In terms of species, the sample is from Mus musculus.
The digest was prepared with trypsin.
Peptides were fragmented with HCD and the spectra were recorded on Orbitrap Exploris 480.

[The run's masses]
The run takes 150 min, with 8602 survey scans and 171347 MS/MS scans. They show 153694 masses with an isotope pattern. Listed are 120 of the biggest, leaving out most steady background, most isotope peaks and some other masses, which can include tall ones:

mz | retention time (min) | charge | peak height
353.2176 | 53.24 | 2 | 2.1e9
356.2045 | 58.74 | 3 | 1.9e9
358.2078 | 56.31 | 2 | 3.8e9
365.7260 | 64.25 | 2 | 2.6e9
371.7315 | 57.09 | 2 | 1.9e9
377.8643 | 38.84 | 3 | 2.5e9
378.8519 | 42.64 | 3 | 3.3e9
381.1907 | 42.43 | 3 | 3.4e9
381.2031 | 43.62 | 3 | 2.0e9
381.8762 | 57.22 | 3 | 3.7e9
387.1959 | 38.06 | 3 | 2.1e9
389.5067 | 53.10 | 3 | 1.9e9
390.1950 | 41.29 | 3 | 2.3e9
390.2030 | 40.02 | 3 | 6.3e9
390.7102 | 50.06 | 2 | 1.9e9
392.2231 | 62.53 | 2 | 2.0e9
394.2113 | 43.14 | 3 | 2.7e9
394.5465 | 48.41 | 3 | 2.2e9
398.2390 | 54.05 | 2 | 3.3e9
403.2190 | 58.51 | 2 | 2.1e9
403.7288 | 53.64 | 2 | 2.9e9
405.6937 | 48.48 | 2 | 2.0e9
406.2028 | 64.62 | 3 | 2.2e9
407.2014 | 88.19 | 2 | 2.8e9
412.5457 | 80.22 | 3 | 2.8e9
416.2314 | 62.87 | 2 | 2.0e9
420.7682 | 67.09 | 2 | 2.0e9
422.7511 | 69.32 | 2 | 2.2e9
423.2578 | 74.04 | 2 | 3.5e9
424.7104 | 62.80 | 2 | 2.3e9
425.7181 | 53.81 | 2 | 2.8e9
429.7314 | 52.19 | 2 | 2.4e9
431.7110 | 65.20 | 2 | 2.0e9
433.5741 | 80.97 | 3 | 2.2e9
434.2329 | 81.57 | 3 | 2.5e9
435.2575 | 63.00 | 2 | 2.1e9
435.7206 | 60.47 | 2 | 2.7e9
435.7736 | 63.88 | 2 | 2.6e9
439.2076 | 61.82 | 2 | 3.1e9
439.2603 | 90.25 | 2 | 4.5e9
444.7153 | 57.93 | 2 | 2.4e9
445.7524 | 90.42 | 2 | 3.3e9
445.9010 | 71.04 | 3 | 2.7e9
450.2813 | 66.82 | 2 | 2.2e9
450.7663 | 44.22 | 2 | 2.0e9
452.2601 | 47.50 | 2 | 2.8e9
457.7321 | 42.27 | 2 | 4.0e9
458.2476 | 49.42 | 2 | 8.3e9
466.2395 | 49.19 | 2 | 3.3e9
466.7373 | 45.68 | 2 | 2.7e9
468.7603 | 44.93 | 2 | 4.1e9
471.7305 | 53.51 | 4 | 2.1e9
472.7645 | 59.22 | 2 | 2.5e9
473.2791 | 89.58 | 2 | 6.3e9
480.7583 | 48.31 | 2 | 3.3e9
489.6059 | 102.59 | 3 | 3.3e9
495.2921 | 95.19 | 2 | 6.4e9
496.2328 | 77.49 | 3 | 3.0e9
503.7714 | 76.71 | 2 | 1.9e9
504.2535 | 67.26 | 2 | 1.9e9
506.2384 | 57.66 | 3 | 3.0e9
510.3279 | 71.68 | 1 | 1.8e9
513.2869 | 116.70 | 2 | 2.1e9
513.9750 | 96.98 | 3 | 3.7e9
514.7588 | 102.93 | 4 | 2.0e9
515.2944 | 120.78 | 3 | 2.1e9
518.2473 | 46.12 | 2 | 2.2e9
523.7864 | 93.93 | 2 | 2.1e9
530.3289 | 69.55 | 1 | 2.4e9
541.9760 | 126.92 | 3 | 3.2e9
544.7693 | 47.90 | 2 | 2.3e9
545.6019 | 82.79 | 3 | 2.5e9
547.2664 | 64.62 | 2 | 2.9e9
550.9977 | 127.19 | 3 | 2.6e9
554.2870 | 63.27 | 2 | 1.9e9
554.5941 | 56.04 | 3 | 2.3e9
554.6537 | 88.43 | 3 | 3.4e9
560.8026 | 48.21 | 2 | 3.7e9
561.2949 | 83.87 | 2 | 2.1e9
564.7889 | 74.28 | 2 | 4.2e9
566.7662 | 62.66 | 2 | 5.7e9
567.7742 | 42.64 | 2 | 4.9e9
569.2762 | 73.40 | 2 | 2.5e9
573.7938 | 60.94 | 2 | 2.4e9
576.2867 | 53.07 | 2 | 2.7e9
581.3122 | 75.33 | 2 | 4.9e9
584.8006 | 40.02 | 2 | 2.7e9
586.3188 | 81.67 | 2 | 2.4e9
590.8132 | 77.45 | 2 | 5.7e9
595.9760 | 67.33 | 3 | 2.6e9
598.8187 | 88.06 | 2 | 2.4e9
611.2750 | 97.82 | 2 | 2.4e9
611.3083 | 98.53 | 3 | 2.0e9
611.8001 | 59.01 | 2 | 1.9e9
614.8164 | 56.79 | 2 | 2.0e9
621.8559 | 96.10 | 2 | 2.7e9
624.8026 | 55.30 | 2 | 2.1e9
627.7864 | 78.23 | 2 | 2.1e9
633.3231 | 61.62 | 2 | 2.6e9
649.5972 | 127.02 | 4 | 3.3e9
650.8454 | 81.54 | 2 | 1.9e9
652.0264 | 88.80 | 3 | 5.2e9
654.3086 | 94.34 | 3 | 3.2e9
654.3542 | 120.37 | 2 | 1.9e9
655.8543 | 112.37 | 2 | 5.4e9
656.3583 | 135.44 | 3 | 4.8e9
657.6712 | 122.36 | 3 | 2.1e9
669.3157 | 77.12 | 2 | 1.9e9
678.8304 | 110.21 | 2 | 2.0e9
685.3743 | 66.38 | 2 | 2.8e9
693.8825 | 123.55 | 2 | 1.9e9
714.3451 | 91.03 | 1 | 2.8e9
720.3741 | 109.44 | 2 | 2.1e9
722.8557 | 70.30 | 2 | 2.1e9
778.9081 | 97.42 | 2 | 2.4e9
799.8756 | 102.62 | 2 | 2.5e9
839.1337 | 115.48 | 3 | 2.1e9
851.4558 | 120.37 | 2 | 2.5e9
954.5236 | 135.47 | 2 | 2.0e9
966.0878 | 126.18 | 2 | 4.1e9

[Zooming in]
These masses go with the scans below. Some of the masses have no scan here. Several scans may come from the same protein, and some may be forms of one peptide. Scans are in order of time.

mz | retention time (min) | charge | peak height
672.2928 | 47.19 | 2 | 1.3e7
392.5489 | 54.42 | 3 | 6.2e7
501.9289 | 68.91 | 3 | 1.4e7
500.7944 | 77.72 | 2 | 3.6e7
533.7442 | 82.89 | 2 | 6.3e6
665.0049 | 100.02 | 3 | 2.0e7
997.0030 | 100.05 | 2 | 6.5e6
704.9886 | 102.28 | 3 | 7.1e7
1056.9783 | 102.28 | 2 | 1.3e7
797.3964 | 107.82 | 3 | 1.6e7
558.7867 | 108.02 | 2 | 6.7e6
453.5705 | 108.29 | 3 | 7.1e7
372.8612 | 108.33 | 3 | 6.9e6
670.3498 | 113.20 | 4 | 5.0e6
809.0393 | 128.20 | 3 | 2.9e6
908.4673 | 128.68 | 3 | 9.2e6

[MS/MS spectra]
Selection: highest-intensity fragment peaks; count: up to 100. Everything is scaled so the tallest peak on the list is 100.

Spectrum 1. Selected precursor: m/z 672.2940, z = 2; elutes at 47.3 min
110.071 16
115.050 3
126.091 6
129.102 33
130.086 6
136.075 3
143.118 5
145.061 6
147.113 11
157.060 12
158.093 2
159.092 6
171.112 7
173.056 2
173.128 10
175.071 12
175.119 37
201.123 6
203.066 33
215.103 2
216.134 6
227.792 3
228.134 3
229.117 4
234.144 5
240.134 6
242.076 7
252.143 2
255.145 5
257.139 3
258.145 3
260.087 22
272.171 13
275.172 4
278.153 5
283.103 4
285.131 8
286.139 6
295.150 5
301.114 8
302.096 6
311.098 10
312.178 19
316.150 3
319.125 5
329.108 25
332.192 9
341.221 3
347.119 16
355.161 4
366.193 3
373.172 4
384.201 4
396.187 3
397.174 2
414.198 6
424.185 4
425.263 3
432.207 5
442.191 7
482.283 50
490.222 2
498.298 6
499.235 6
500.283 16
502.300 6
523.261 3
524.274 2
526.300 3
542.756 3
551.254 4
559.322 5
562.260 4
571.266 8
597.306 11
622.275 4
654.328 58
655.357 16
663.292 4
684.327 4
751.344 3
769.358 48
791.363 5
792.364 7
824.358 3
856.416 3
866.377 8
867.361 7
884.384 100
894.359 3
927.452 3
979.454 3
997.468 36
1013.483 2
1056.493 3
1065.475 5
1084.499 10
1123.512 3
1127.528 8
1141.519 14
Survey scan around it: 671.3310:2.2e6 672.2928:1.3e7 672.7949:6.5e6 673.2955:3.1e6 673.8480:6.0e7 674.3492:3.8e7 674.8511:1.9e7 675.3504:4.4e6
Peak assignments: [(175.119, "y1 +R"), (312.178, "y2 +H"), (425.263, "y3 +I"), (482.283, "y4 +G"), (597.306, "y5 +D"), (654.328, "y6 +G"), (769.358, "y7 +D"), (884.384, "y8 +D"), (997.468, "y9 +L"), (499.235, "y9 2+"), (1084.499, "y10 +S"), (542.756, "y10 2+"), (1141.519, "y11 +G"), (571.266, "y11 2+"), (203.066, "b2 +SD"), (260.087, "b3 +G"), (347.119, "b4 +S"), (158.093, "y1-NH3"), (295.150, "y2-NH3"), (751.344, "y7-H2O"), (866.377, "y8-H2O"), (867.361, "y8-NH3"), (979.454, "y9-H2O"), (1123.512, "y11-H2O"), (562.260, "y11-H2O 2+"), (242.076, "b3-H2O"), (329.108, "b4-H2O"), (442.191, "b5-H2O"), (175.071, "a2"), (319.125, "a4"), (663.292, "prec-H2O 2+"), (143.118, "int. GI-CO"), (145.061, "int. GS"), (171.112, "int. GI"), (173.056, "int. DG"), (173.128, "int. SL-CO"), (201.123, "int. SL"), (229.117, "int. LD"), (240.134, "int. GSL-H2O"), (258.145, "int. GSL"), (286.139, "int. DGI"), (316.150, "int. SLD"), (373.172, "int. DGSL"), (110.071, "Imm-H")]
Possible identities:
#1 SDGSLDDGDGIHR [99%]

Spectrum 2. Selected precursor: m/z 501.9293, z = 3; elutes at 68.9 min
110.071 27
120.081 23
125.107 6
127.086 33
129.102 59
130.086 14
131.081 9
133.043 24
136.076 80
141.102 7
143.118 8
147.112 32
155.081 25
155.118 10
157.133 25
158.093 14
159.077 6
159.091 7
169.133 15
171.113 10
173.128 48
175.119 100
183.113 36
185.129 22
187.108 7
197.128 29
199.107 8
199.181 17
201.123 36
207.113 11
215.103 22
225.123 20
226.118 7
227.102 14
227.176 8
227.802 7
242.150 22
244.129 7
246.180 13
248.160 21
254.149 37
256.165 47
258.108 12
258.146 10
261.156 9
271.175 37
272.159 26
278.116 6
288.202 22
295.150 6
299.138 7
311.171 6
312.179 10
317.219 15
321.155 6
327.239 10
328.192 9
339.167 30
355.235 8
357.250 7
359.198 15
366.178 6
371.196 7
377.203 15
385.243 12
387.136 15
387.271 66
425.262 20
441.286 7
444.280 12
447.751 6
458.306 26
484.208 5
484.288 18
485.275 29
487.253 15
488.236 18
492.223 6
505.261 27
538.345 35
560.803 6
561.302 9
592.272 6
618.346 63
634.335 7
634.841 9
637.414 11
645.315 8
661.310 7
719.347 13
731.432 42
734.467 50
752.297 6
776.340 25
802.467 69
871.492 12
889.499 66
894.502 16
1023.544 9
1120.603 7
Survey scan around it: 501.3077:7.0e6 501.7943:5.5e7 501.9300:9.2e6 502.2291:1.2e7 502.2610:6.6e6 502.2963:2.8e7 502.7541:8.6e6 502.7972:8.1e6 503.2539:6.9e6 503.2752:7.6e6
Peak assignments: [(175.119, "y1 +R"), (312.179, "y2 +H"), (425.262, "y3 +I"), (538.345, "y4 +L"), (637.414, "y5 +V"), (734.467, "y6 +P"), (894.502, "y7 +C(cam)"), (447.751, "y7 2+"), (1023.544, "y8 +E"), (1120.603, "y9 +P"), (560.803, "y9 2+"), (155.081, "b2 +GP"), (226.118, "b3 +A"), (158.093, "y1-NH3"), (295.150, "y2-NH3"), (366.178, "b5-H2O"), (592.272, "b7-H2O"), (752.297, "b8-H2O"), (127.086, "a2"), (387.136, "int. PEC(cam)"), (110.071, "Imm-H"), (133.043, "Imm-C(cam)")]
Possible identities:
#1 GPAGTPEC(cam)PVLIHR [99%]
Likely interfering peptide: LSALLQETK, 2+, precursor 501.80. Ions: y1 147.112, b2 201.123, y2 248.160, b3 272.159, y3 377.203, b4 385.243, y4 505.261, y5 618.346, y6 731.432, y7 802.467, y8 889.499

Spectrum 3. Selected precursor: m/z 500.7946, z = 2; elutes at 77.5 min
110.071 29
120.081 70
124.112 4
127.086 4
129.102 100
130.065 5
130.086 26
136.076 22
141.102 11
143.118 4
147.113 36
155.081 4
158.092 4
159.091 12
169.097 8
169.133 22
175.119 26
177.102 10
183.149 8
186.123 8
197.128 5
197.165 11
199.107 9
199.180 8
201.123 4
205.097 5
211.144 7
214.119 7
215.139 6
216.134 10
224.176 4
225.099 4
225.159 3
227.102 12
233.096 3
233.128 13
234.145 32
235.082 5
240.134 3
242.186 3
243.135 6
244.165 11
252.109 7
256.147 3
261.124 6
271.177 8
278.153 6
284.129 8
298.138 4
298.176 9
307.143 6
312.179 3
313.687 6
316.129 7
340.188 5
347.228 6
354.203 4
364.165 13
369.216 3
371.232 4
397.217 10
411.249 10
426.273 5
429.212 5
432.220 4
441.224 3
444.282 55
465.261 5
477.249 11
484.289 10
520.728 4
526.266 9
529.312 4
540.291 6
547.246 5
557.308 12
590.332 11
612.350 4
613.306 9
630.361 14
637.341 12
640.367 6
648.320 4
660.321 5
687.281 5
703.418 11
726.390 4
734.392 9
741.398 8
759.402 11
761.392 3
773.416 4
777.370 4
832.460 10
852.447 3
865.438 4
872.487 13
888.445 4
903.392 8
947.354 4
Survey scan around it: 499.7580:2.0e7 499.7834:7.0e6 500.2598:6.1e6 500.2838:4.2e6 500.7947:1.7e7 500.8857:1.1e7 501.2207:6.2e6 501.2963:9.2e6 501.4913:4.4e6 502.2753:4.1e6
Peak assignments: [(147.113, "y1 +K"), (234.145, "y2 +S"), (347.228, "y3 +L"), (444.282, "y4 +P"), (630.361, "y5 +W"), (759.402, "y6 +E"), (872.487, "y7 +L"), (242.186, "b2 +KL"), (371.232, "b3 +E"), (557.308, "b4 +W"), (129.102, "y1-H2O"), (130.086, "y1-NH3"), (216.134, "y2-H2O"), (426.273, "y4-H2O"), (612.350, "y5-H2O"), (741.398, "y6-H2O"), (224.176, "b2-H2O"), (225.159, "b2-NH3"), (354.203, "b3-NH3"), (529.312, "a4"), (298.176, "int. PLS"), (429.212, "int. LEW"), (526.266, "int. LEWP"), (159.091, "Imm-W")]
Possible identities:
#1 KLEWPLSK [99%]
Likely interfering peptide: NHPWLELSDVHR, 3+, precursor 501.59. Ions: y1 175.119, b2 252.109, y2 312.179, y3 411.249, y5 613.306, b5 648.320, y6 726.390, b6 777.370

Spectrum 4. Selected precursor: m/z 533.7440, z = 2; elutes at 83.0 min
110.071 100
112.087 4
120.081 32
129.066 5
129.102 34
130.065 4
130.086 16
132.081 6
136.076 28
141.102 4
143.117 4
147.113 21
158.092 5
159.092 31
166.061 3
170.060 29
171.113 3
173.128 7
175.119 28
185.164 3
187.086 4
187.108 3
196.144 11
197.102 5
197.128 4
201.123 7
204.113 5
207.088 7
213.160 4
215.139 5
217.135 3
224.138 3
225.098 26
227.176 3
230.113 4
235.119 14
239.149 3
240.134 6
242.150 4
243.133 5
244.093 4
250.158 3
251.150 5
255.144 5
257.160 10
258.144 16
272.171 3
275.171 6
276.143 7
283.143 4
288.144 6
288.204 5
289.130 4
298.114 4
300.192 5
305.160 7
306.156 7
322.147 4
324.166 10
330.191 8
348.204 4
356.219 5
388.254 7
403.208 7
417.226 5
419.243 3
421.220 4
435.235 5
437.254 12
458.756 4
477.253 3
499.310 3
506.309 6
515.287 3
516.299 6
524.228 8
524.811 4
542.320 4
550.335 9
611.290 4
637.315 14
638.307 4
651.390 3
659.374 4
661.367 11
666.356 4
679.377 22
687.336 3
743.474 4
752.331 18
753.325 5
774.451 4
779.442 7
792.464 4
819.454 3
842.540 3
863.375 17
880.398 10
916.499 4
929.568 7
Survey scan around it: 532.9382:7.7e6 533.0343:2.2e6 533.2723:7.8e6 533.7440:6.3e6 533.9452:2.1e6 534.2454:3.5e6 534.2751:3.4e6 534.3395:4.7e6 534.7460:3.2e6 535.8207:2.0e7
Peak assignments: [(175.119, "y1 +R"), (306.156, "y2 +M"), (524.228, "y4 +SM"), (637.315, "y5 +I"), (752.331, "y6 +D"), (880.398, "y7 +Q"), (158.092, "y1-NH3"), (289.130, "y2-NH3"), (863.375, "y7-NH3"), (298.114, "b2-NH3"), (112.087, "Imm-R-NH3"), (159.092, "Imm-W")]
Possible identities:
#1 WQDISMMR [99%]

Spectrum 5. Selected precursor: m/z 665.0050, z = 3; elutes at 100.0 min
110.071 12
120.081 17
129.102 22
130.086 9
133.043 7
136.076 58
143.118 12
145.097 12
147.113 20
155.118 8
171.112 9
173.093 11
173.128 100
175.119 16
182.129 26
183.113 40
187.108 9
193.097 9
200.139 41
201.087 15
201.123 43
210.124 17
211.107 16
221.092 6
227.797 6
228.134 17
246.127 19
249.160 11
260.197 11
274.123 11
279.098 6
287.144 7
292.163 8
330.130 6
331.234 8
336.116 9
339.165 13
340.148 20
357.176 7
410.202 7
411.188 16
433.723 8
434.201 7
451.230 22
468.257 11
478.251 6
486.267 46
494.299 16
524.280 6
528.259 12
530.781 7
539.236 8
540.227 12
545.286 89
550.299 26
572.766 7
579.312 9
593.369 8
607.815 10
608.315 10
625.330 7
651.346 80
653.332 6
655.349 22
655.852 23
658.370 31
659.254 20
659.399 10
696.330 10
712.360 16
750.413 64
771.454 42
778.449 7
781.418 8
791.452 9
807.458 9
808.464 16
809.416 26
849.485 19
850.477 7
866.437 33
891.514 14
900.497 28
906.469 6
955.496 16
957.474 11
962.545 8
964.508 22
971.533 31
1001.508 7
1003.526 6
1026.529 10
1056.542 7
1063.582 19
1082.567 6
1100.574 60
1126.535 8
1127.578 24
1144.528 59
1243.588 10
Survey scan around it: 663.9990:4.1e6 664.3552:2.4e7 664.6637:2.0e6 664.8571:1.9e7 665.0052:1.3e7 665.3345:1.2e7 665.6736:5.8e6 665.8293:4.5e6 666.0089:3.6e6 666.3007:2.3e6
Peak assignments: [(451.230, "y3 +FRE"), (550.299, "y4 +V"), (651.346, "y5 +T"), (750.413, "y6 +V"), (849.485, "y7 +V"), (964.508, "y8 +D"), (1127.578, "y9 +Y"), (486.267, "b4"), (292.163, "b5 2+ +P"), (809.416, "b7 +PE"), (866.437, "b8 +G"), (433.723, "b8 2+"), (1144.528, "b10 +YD"), (572.766, "b10 2+"), (1243.588, "b11 +V"), (434.201, "y3-NH3"), (468.257, "b4-H2O"), (781.418, "a7"), (336.116, "int. GYD"), (120.081, "Imm-F"), (136.076, "Imm-Y")]
Possible identities:
#1 ERVTPPEGYDVVTVFRE [99%]
Likely interfering peptide: TVTAM(ox)DVVYALK, 2+, precursor 663.85. Ions: y1 147.113, b2 201.123, y2 260.197, y3 331.234, y4 494.299, y5 593.369, y7 807.458

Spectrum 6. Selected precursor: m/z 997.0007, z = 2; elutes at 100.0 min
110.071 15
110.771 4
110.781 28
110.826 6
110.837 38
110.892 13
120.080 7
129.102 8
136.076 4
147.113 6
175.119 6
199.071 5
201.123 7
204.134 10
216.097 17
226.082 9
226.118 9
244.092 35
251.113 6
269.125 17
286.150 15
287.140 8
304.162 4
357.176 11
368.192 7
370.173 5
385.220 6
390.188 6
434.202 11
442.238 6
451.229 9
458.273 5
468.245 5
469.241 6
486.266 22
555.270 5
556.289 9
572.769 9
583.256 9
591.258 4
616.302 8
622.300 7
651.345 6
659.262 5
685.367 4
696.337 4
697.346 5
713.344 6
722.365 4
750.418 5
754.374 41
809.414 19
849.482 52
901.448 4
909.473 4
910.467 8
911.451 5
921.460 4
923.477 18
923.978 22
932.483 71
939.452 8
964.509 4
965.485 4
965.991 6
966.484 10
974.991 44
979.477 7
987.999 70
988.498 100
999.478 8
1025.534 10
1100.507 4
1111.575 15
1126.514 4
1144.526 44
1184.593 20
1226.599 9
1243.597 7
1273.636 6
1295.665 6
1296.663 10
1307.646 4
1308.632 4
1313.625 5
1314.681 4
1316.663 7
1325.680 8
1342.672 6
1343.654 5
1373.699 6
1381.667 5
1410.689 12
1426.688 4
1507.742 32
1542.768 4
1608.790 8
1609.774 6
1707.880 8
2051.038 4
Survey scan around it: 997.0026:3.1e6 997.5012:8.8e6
The same neutral mass as scan 5, in a different charge state and at about the same time. Recurring here: scan 5's b10, b10 2+, b11, y3, y5, y6, y7 and y8.
Peak assignments: [(304.162, "y2 +RE"), (451.229, "y3 +F"), (651.345, "y5 +TV"), (750.418, "y6 +V"), (849.482, "y7 +V"), (964.509, "y8 +D"), (1184.593, "y10 +GY"), (1313.625, "y11 +E"), (1410.689, "y12 +P"), (1507.742, "y13 +P"), (754.374, "y13 2+"), (1608.790, "y14 +T"), (932.483, "y16 2+ +RV"), (286.150, "b2 +ER"), (385.220, "b3 +V"), (486.266, "b4 +T"), (809.414, "b7 +PPE"), (1144.526, "b10 +GYD"), (572.769, "b10 2+"), (1243.597, "b11 +V"), (622.300, "b11 2+"), (1342.672, "b12 +V"), (722.365, "b13 2+ +T"), (1542.768, "b14 +V"), (923.477, "b16 2+ +FR"), (434.202, "y3-NH3"), (923.978, "y16-NH3 2+"), (269.125, "b2-NH3"), (368.192, "b3-NH3"), (469.241, "b4-NH3"), (1126.514, "b10-H2O"), (1426.688, "b13-NH3"), (458.273, "a4"), (987.999, "prec-H2O 2+"), (988.498, "prec-NH3 2+"), (201.123, "int. VT"), (659.262, "int. PPEGYD"), (120.080, "Imm-F"), (136.076, "Imm-Y")]
Possible identities:
#1 ERVTPPEGYDVVTVFRE [99%]

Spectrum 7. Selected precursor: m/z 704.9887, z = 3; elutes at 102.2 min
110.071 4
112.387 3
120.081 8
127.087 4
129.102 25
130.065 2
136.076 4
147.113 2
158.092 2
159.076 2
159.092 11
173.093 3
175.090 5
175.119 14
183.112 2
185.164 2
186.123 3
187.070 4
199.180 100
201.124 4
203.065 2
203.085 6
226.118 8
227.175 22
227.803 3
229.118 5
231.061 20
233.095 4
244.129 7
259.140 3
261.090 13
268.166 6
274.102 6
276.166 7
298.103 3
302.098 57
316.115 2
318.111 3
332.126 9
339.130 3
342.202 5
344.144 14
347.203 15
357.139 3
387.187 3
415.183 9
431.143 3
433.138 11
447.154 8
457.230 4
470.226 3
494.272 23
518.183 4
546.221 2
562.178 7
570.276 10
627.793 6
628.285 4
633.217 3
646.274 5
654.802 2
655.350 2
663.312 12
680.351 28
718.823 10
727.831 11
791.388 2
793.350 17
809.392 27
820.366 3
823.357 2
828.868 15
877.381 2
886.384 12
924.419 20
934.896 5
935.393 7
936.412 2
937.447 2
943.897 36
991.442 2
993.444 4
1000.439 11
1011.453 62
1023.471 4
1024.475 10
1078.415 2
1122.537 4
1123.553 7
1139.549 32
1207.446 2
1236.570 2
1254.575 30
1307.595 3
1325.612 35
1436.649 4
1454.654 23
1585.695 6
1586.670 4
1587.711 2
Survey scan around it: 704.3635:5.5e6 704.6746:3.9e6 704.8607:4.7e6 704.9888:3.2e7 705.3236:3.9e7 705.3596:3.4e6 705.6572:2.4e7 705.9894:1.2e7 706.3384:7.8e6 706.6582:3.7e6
Peak assignments: [(175.119, "y1 +R"), (276.166, "y2 +T"), (347.203, "y3 +A"), (494.272, "y4 +F"), (680.351, "y5 +W"), (809.392, "y6 +E"), (924.419, "y7 +D"), (1011.453, "y8 +S"), (1139.549, "y9 +K"), (570.276, "y9 2+"), (1254.575, "y10 +D"), (627.793, "y10 2+"), (1325.612, "y11 +A"), (663.312, "y11 2+"), (1454.654, "y12 +E"), (727.831, "y12 2+"), (1585.695, "y13 +M"), (793.350, "y13 2+"), (828.868, "y14 2+ +A"), (886.384, "y15 2+ +D"), (943.897, "y16 2+ +D"), (1000.439, "y17 2+ +L"), (227.175, "b2 +LL"), (342.202, "b3 +D"), (457.230, "b4 +D"), (158.092, "y1-NH3"), (259.140, "y2-NH3"), (791.388, "y6-H2O"), (993.444, "y8-H2O"), (1236.570, "y10-H2O"), (1307.595, "y11-H2O"), (654.802, "y11-NH3 2+"), (1436.649, "y12-H2O"), (718.823, "y12-H2O 2+"), (877.381, "y15-H2O 2+"), (934.896, "y16-H2O 2+"), (991.442, "y17-H2O 2+"), (199.180, "a2"), (159.076, "int. DA-CO"), (173.093, "int. AT"), (175.090, "int. AM-CO"), (187.070, "int. DA"), (201.124, "int. LD-CO"), (203.065, "int. SD"), (203.085, "int. AM"), (229.118, "int. LD"), (231.061, "int. DD"), (233.095, "int. ME-CO"), (244.129, "int. DK"), (261.090, "int. ME"), (298.103, "int. EAD-H2O"), (302.098, "int. DDA"), (316.115, "int. EAD"), (318.111, "int. DAM"), (332.126, "int. AME"), (344.144, "int. LDD"), (415.183, "int. LDDA"), (433.138, "int. DDAM"), (447.154, "int. DAME"), (120.081, "Imm-F"), (159.092, "Imm-W"), (935.393, "y16-H2O 2+ iso1")]
Possible identities:
#1 LLDDAMEADKSDEWFATR [99%]

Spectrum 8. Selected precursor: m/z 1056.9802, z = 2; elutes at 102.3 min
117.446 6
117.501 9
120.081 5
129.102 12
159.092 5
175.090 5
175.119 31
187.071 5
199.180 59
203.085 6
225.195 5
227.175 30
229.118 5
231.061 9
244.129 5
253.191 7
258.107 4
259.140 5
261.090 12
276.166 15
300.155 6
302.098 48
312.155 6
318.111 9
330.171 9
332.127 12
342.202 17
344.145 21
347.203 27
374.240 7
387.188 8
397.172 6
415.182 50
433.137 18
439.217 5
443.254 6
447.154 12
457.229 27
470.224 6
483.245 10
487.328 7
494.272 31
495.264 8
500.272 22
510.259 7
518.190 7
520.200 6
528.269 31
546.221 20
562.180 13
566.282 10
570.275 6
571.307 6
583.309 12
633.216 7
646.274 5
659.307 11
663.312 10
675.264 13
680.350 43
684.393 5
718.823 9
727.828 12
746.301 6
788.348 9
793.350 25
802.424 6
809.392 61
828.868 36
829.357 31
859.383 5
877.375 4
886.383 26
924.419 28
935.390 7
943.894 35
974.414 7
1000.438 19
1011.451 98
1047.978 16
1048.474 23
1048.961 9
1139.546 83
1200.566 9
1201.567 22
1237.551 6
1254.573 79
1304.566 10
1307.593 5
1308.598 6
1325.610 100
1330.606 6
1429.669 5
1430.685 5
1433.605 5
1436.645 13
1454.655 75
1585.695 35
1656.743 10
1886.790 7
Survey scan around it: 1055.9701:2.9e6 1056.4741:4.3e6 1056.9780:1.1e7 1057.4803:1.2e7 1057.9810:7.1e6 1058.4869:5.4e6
The same neutral mass as scan 7, at another charge and at about the same time. The peaks in common include scan 7's y12, y12 2+, y13, y13 2+, y14 2+, y15 2+, y16 2+ and y17 2+.
Peak assignments: [(175.119, "y1 +R"), (276.166, "y2 +T"), (347.203, "y3 +A"), (494.272, "y4 +F"), (680.350, "y5 +W"), (809.392, "y6 +E"), (924.419, "y7 +D"), (1011.451, "y8 +S"), (1139.546, "y9 +K"), (570.275, "y9 2+"), (1254.573, "y10 +D"), (1325.610, "y11 +A"), (663.312, "y11 2+"), (1454.655, "y12 +E"), (727.828, "y12 2+"), (1585.695, "y13 +M"), (793.350, "y13 2+"), (1656.743, "y14 +A"), (828.868, "y14 2+"), (886.383, "y15 2+ +D"), (1886.790, "y16 +D"), (943.894, "y16 2+"), (1000.438, "y17 2+ +L"), (227.175, "b2 +LL"), (342.202, "b3 +D"), (457.229, "b4 +D"), (528.269, "b5 +A"), (659.307, "b6 +M"), (788.348, "b7 +E"), (859.383, "b8 +A"), (974.414, "b9 +D"), (1304.566, "b12 +KSD"), (1433.605, "b13 +E"), (259.140, "y2-NH3"), (1237.551, "y10-NH3"), (1307.593, "y11-H2O"), (1436.645, "y12-H2O"), (718.823, "y12-H2O 2+"), (877.375, "y15-H2O 2+"), (935.390, "y16-NH3 2+"), (439.217, "b4-H2O"), (510.259, "b5-H2O"), (199.180, "a2"), (500.272, "a5"), (1047.978, "prec-H2O 2+"), (1048.474, "prec-NH3 2+"), (175.090, "int. AM-CO"), (187.071, "int. DA"), (203.085, "int. AM"), (229.118, "int. LD"), (231.061, "int. DD"), (244.129, "int. DK"), (261.090, "int. ME"), (302.098, "int. DDA"), (318.111, "int. DAM"), (332.127, "int. AME"), (344.145, "int. LDD"), (415.182, "int. LDDA"), (433.137, "int. DDAM"), (447.154, "int. DAME"), (518.190, "int. SDEW"), (120.081, "Imm-F"), (159.092, "Imm-W"), (1308.598, "y11-H2O iso1")]
Possible identities:
#1 LLDDAMEADKSDEWFATR [99%]

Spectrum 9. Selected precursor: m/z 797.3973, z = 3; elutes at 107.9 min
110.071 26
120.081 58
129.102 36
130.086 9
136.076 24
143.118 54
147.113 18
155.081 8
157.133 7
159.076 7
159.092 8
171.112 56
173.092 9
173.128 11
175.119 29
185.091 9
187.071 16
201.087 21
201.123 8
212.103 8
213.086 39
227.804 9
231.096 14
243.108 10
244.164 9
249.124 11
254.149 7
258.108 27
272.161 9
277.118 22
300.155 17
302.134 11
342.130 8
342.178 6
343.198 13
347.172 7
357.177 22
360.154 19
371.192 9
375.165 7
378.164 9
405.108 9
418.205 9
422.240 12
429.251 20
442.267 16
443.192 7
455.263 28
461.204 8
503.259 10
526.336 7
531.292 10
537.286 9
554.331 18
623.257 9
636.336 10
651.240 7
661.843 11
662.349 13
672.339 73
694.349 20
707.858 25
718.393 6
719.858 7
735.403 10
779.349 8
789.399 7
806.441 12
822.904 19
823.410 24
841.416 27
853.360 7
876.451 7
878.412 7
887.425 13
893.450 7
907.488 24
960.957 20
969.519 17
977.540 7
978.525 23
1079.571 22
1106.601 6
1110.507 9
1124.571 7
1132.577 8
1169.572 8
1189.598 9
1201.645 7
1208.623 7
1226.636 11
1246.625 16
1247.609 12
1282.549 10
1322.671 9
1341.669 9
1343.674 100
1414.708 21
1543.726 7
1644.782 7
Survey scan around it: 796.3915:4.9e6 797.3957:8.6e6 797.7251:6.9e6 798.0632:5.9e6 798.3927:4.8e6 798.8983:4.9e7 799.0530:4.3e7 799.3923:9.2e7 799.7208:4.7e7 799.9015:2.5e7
Peak assignments: [(175.119, "y1 +R"), (418.205, "y3 +QD"), (531.292, "y4 +L"), (694.349, "y5 +Y"), (841.416, "y6 +F"), (969.519, "y7 +K"), (1132.577, "y8 +Y"), (1189.598, "y9 +G"), (1246.625, "y10 +G"), (1343.674, "y11 +P"), (672.339, "y11 2+"), (1414.708, "y12 +A"), (707.858, "y12 2+"), (822.904, "y14 2+ +TE"), (887.425, "y15 2+ +E"), (960.957, "y16 2+ +F"), (171.112, "b2 +VA"), (300.155, "b3 +E"), (357.177, "b4 +G"), (823.410, "y6-H2O"), (878.412, "y15-H2O 2+"), (143.118, "a2"), (272.161, "a3"), (155.081, "int. PG"), (159.076, "int. EG-CO"), (173.092, "int. AE-CO"), (187.071, "int. EG"), (201.087, "int. AE"), (212.103, "int. PGG"), (213.086, "int. ET-H2O"), (231.096, "int. ET"), (249.124, "int. FE-CO"), (258.108, "int. AEG"), (277.118, "int. FE"), (302.134, "int. TEA"), (360.154, "int. FET-H2O"), (371.192, "int. AEGI"), (375.165, "int. PGGY"), (378.164, "int. FET"), (503.259, "int. PGGYK"), (120.081, "Imm-F"), (136.076, "Imm-Y")]
Possible identities:
#1 VAEGIFETEAPGGYKFYLQDR [90%]

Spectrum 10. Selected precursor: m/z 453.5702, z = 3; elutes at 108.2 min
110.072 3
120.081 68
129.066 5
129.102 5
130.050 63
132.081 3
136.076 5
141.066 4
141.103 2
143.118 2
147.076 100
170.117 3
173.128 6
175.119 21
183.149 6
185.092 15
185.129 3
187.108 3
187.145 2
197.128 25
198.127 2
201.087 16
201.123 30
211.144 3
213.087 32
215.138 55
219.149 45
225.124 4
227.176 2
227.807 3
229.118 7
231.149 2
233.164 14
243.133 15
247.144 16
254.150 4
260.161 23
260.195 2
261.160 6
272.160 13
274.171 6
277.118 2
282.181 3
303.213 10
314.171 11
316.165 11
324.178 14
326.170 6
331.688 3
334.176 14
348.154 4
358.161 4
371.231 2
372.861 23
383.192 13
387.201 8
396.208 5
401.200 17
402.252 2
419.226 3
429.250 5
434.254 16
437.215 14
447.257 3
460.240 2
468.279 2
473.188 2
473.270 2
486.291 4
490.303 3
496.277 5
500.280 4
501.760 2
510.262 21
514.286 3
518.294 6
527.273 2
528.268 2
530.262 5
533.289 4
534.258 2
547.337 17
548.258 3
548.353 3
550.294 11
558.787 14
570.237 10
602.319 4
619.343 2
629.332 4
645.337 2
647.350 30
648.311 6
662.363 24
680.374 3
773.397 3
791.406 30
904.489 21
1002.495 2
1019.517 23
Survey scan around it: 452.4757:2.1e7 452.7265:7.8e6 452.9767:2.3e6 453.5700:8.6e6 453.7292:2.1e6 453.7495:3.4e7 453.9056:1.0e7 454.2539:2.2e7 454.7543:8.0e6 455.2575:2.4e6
Peak assignments: [(175.119, "y1 +R"), (303.213, "y2 +K"), (434.254, "y3 +M"), (547.337, "y4 +L"), (274.171, "y4 2+"), (662.363, "y5 +D"), (331.688, "y5 2+"), (791.406, "y6 +E"), (396.208, "y6 2+"), (904.489, "y7 +L"), (1019.517, "y8 +D"), (510.262, "y8 2+"), (558.787, "y9 2+ +P"), (372.861, "y9 3+"), (243.133, "b2 +EL"), (645.337, "y5-NH3"), (773.397, "y6-H2O"), (387.201, "y6-H2O 2+"), (1002.495, "y8-NH3"), (225.124, "b2-H2O"), (215.138, "a2"), (326.170, "int. LPD"), (358.161, "int. DLE"), (473.188, "int. DLED"), (570.237, "int. PDLED")]
Possible identities:
#1 ELPDLEDLMKR [99%]
Likely interfering peptide: FVSLAELQ, 2+, precursor 453.75. Ions: y1 147.076, b2 247.144, y2 260.161, b3 334.176, b4 447.257, y4 460.240, b5 518.294

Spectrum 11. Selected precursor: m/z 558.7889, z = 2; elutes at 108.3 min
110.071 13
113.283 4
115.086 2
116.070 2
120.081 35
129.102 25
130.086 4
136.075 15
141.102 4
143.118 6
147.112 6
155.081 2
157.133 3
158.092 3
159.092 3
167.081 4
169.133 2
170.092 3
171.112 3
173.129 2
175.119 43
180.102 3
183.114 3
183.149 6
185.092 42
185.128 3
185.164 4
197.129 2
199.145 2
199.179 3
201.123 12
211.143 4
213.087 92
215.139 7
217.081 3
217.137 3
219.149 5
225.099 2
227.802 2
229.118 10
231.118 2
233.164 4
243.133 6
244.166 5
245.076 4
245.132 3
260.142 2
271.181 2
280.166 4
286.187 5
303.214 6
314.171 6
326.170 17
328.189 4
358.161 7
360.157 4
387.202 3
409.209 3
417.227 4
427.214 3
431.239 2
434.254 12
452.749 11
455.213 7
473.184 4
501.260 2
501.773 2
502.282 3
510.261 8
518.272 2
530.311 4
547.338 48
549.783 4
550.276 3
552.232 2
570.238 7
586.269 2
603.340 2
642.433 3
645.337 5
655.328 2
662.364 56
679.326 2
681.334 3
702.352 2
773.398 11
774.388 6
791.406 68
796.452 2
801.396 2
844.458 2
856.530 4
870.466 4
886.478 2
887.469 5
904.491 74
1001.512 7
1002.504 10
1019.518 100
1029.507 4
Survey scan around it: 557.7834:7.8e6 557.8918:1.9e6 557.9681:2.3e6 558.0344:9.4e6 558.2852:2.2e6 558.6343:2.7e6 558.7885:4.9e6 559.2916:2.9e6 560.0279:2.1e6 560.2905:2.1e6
Compared with scan 10, the neutral mass is about 242.13 Da lighter. Shared peaks include that scan's y2, y3, y4, y5, y6, y7, y8 and y8 2+.
Peak assignments: [(175.119, "y1 +R"), (303.214, "y2 +K"), (434.254, "y3 +M"), (547.338, "y4 +L"), (662.364, "y5 +D"), (791.406, "y6 +E"), (904.491, "y7 +L"), (452.749, "y7 2+"), (1019.518, "y8 +D"), (510.261, "y8 2+"), (213.087, "b2 +PD"), (326.170, "b3 +L"), (455.213, "b4 +E"), (570.238, "b5 +D"), (158.092, "y1-NH3"), (286.187, "y2-NH3"), (417.227, "y3-NH3"), (530.311, "y4-NH3"), (645.337, "y5-NH3"), (773.398, "y6-H2O"), (387.202, "y6-H2O 2+"), (886.478, "y7-H2O"), (887.469, "y7-NH3"), (1001.512, "y8-H2O"), (501.260, "y8-H2O 2+"), (552.232, "b5-H2O"), (185.092, "a2"), (549.783, "prec-H2O 2+"), (550.276, "prec-NH3 2+"), (201.123, "int. DL-CO"), (215.139, "int. LE-CO"), (217.081, "int. ED-CO"), (217.137, "int. LM-CO"), (229.118, "int. DL"), (243.133, "int. LE"), (245.076, "int. ED"), (245.132, "int. LM"), (260.142, "int. MK"), (358.161, "int. DLE"), (360.157, "int. DLM"), (473.184, "int. DLED")]
Possible identities:
#1 PDLEDLMKR [99%]

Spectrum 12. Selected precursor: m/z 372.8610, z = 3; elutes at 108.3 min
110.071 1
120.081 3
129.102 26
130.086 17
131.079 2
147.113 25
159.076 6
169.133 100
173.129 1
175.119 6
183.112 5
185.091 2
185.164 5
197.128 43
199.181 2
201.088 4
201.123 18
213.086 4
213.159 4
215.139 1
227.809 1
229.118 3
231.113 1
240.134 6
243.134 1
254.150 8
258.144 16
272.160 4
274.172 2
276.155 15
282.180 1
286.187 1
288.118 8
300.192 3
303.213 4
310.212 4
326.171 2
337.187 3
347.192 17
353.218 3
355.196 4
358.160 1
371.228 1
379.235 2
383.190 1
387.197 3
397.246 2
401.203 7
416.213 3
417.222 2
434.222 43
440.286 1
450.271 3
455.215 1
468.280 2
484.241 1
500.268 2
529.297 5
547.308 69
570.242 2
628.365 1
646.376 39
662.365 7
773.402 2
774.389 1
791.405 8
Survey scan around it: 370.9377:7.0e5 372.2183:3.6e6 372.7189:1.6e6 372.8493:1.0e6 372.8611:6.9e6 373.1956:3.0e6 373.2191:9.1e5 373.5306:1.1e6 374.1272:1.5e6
Same neutral mass as scan 11, at another charge and at about the same time. Shared peaks include that scan's b2, b3, b4, b5, y1, y2, y5 and y6.
Peak assignments: [(175.119, "y1 +R"), (303.213, "y2 +K"), (274.172, "y4 2+ +LM"), (662.365, "y5 +D"), (791.405, "y6 +E"), (213.086, "b2 +PD"), (326.171, "b3 +L"), (455.215, "b4 +E"), (570.242, "b5 +D"), (286.187, "y2-NH3"), (417.222, "y3-NH3"), (773.402, "y6-H2O"), (774.389, "y6-NH3"), (387.197, "y6-H2O 2+"), (185.091, "a2")]
Possible identities:
#1 PDLEDLMKR [85%]

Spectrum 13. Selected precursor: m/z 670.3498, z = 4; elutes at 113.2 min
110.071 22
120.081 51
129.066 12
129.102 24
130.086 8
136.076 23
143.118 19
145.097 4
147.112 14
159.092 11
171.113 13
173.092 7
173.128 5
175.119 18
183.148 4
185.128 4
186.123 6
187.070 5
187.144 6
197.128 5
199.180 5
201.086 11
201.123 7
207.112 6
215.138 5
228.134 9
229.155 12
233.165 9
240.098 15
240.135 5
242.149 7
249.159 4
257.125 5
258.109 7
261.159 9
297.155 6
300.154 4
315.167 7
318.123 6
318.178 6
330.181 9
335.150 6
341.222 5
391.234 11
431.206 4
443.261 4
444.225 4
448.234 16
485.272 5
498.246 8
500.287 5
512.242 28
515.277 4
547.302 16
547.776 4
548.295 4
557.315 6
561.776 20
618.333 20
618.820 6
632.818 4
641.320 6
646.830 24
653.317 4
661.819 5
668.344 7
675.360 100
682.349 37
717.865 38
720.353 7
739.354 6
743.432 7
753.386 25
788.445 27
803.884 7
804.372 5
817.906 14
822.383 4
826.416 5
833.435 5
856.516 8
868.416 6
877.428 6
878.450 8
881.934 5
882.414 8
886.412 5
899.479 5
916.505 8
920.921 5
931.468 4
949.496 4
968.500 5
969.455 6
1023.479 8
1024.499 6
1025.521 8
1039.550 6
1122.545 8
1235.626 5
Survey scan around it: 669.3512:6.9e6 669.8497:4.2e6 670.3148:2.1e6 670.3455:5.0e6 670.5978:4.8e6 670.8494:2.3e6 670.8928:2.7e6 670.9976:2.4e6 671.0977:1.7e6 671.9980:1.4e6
Peak assignments: [(175.119, "y1 +R"), (335.150, "y2 +C(cam)"), (448.234, "y3 +L"), (547.302, "y4 +V"), (618.333, "y5 +A"), (675.360, "y6 +G"), (788.445, "y7 +L"), (916.505, "y8 +Q"), (171.113, "b2 +AV"), (318.178, "b3 +F"), (641.320, "b5 +WH"), (886.412, "b8 +SSA"), (1023.479, "b9 +H"), (512.242, "b9 2+"), (1122.545, "b10 +V"), (561.776, "b10 2+"), (1235.626, "b11 +L"), (646.830, "b12 2+ +G"), (682.349, "b13 2+ +A"), (717.865, "b14 2+ +A"), (753.386, "b15 2+ +A"), (817.906, "b16 2+ +E"), (881.934, "b17 2+ +Q"), (318.123, "y2-NH3"), (431.206, "y3-NH3"), (899.479, "y8-NH3"), (868.416, "b8-H2O"), (143.118, "a2"), (129.066, "int. GA"), (173.092, "int. AE-CO"), (201.086, "int. AE"), (228.134, "int. GAV"), (240.098, "int. EQ-H2O"), (242.149, "int. QL"), (257.125, "int. QQ"), (258.109, "int. EQ"), (444.225, "int. AVLC(cam)"), (110.071, "Imm-H"), (120.081, "Imm-F"), (159.092, "Imm-W")]
Possible identities:
#1 AVFWHSSAHVLGAAAEQQLGAVLC(cam)R [90%]

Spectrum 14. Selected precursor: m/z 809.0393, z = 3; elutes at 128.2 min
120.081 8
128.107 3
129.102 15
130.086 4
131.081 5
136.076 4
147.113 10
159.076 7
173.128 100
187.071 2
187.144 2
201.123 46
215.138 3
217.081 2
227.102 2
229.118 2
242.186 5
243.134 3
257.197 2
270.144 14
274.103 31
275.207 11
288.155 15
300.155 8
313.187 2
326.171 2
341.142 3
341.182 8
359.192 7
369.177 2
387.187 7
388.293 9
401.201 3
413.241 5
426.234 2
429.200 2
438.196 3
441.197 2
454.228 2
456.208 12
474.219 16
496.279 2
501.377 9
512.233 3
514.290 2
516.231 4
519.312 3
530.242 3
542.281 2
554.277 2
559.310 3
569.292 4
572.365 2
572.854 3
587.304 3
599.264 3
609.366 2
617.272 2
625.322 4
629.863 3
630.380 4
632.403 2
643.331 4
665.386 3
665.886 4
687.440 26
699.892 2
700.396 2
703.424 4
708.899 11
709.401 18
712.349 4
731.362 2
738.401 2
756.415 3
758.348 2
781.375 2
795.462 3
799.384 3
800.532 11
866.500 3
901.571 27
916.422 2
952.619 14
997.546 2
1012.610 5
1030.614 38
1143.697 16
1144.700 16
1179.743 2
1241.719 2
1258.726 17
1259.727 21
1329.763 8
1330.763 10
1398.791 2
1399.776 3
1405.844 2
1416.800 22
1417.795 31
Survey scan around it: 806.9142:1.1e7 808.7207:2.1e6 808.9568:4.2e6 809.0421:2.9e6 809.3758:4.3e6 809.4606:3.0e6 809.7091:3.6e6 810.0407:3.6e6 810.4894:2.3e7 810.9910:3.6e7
Peak assignments: [(147.113, "y1 +K"), (519.312, "y5"), (632.403, "y6 +L"), (795.462, "y7 +Y"), (866.500, "y8 +A"), (997.546, "y9 +M"), (217.081, "b2 +TD"), (129.102, "y1-H2O"), (130.086, "y1-NH3"), (120.081, "Imm-F"), (136.076, "Imm-Y")]
Possible identities:
#1 TDFYDQC(cam)NDVGLMAYLGTITK [90%]

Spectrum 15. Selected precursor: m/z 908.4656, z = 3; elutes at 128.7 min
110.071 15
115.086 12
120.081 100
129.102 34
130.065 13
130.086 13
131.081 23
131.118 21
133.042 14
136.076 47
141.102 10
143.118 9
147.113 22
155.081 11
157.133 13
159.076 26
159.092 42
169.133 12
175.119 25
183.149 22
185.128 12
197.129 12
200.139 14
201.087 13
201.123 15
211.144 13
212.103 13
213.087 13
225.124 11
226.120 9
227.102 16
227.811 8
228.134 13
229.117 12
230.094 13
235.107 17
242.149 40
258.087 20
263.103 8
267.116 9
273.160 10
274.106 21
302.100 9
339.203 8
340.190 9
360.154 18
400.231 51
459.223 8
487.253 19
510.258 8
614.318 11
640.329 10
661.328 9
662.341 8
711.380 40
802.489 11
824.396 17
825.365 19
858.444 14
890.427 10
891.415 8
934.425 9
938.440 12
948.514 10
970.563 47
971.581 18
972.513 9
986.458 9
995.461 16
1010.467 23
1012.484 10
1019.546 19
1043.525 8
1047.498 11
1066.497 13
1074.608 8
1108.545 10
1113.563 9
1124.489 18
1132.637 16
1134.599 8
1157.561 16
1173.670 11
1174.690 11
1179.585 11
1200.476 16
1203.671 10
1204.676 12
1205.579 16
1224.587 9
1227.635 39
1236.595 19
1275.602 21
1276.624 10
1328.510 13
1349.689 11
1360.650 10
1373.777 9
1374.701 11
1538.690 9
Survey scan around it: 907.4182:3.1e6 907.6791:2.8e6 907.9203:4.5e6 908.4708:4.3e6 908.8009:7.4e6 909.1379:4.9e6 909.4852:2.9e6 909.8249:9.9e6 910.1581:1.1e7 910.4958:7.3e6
Peak assignments: [(147.113, "y1 +K"), (970.563, "y10"), (1227.635, "y12 +PC(cam)"), (614.318, "y12 2+"), (1374.701, "y13 +F"), (242.149, "b2 +IQ"), (995.461, "b8"), (1066.497, "b9 +A"), (1179.585, "b10 +I"), (1236.595, "b11 +G"), (1349.689, "b12 +I"), (129.102, "y1-H2O"), (130.086, "y1-NH3"), (200.139, "y2-H2O"), (201.123, "y2-NH3"), (1113.563, "y11-NH3"), (225.124, "b2-NH3"), (400.231, "a3"), (110.071, "Imm-H"), (120.081, "Imm-F"), (133.042, "Imm-C(cam)"), (159.092, "Imm-W")]
Possible identities:
#1 IQWVDDTHAIGIFPC(cam)PASALEALAK [90%]

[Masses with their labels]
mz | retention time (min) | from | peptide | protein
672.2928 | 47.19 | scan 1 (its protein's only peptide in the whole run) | SDGSLDDGDGIHR | Serinc1 (rests on one peptide)
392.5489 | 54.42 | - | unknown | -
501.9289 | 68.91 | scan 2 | GPAGTPEC(cam)PVLIHR | Tars2
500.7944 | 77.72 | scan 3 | KLEWPLSK | Glod4
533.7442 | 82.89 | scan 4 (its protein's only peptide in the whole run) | WQDISMMR | Ggta1 (rests on one peptide)
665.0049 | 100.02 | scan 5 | ERVTPPEGYDVVTVFRE | Pdlim1
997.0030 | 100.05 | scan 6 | ERVTPPEGYDVVTVFRE | Pdlim1
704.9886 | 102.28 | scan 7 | LLDDAMEADKSDEWFATR | Glod4
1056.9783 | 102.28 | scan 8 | LLDDAMEADKSDEWFATR | Glod4
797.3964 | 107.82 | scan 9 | VAEGIFETEAPGGYKFYLQDR | Glod4
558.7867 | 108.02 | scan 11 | PDLEDLMKR | Glod4
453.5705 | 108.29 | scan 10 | ELPDLEDLMKR | Glod4
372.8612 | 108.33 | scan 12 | PDLEDLMKR | Glod4
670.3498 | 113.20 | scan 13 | AVFWHSSAHVLGAAAEQQLGAVLC(cam)R | Tars2
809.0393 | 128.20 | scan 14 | TDFYDQC(cam)NDVGLMAYLGTITK | Cops6
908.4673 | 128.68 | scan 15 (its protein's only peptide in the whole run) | IQWVDDTHAIGIFPC(cam)PASALEALAK | R3hcc1 (rests on one peptide)

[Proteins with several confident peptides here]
- Scans 2 and 13: 2 peptides of Threonine--tRNA ligase, mitochondrial (Tars2, Q3UQ84). These scans cover residues 134-158 and 578-591 of its 723 residues.
- Scans 3, 7, 8, 9, 10, 11 and 12: 5 peptides of Glyoxalase domain-containing protein 4 (Glod4, Q9CPV4). These scans cover residues 102-130, 210-220 and 274-291 of its 298 residues.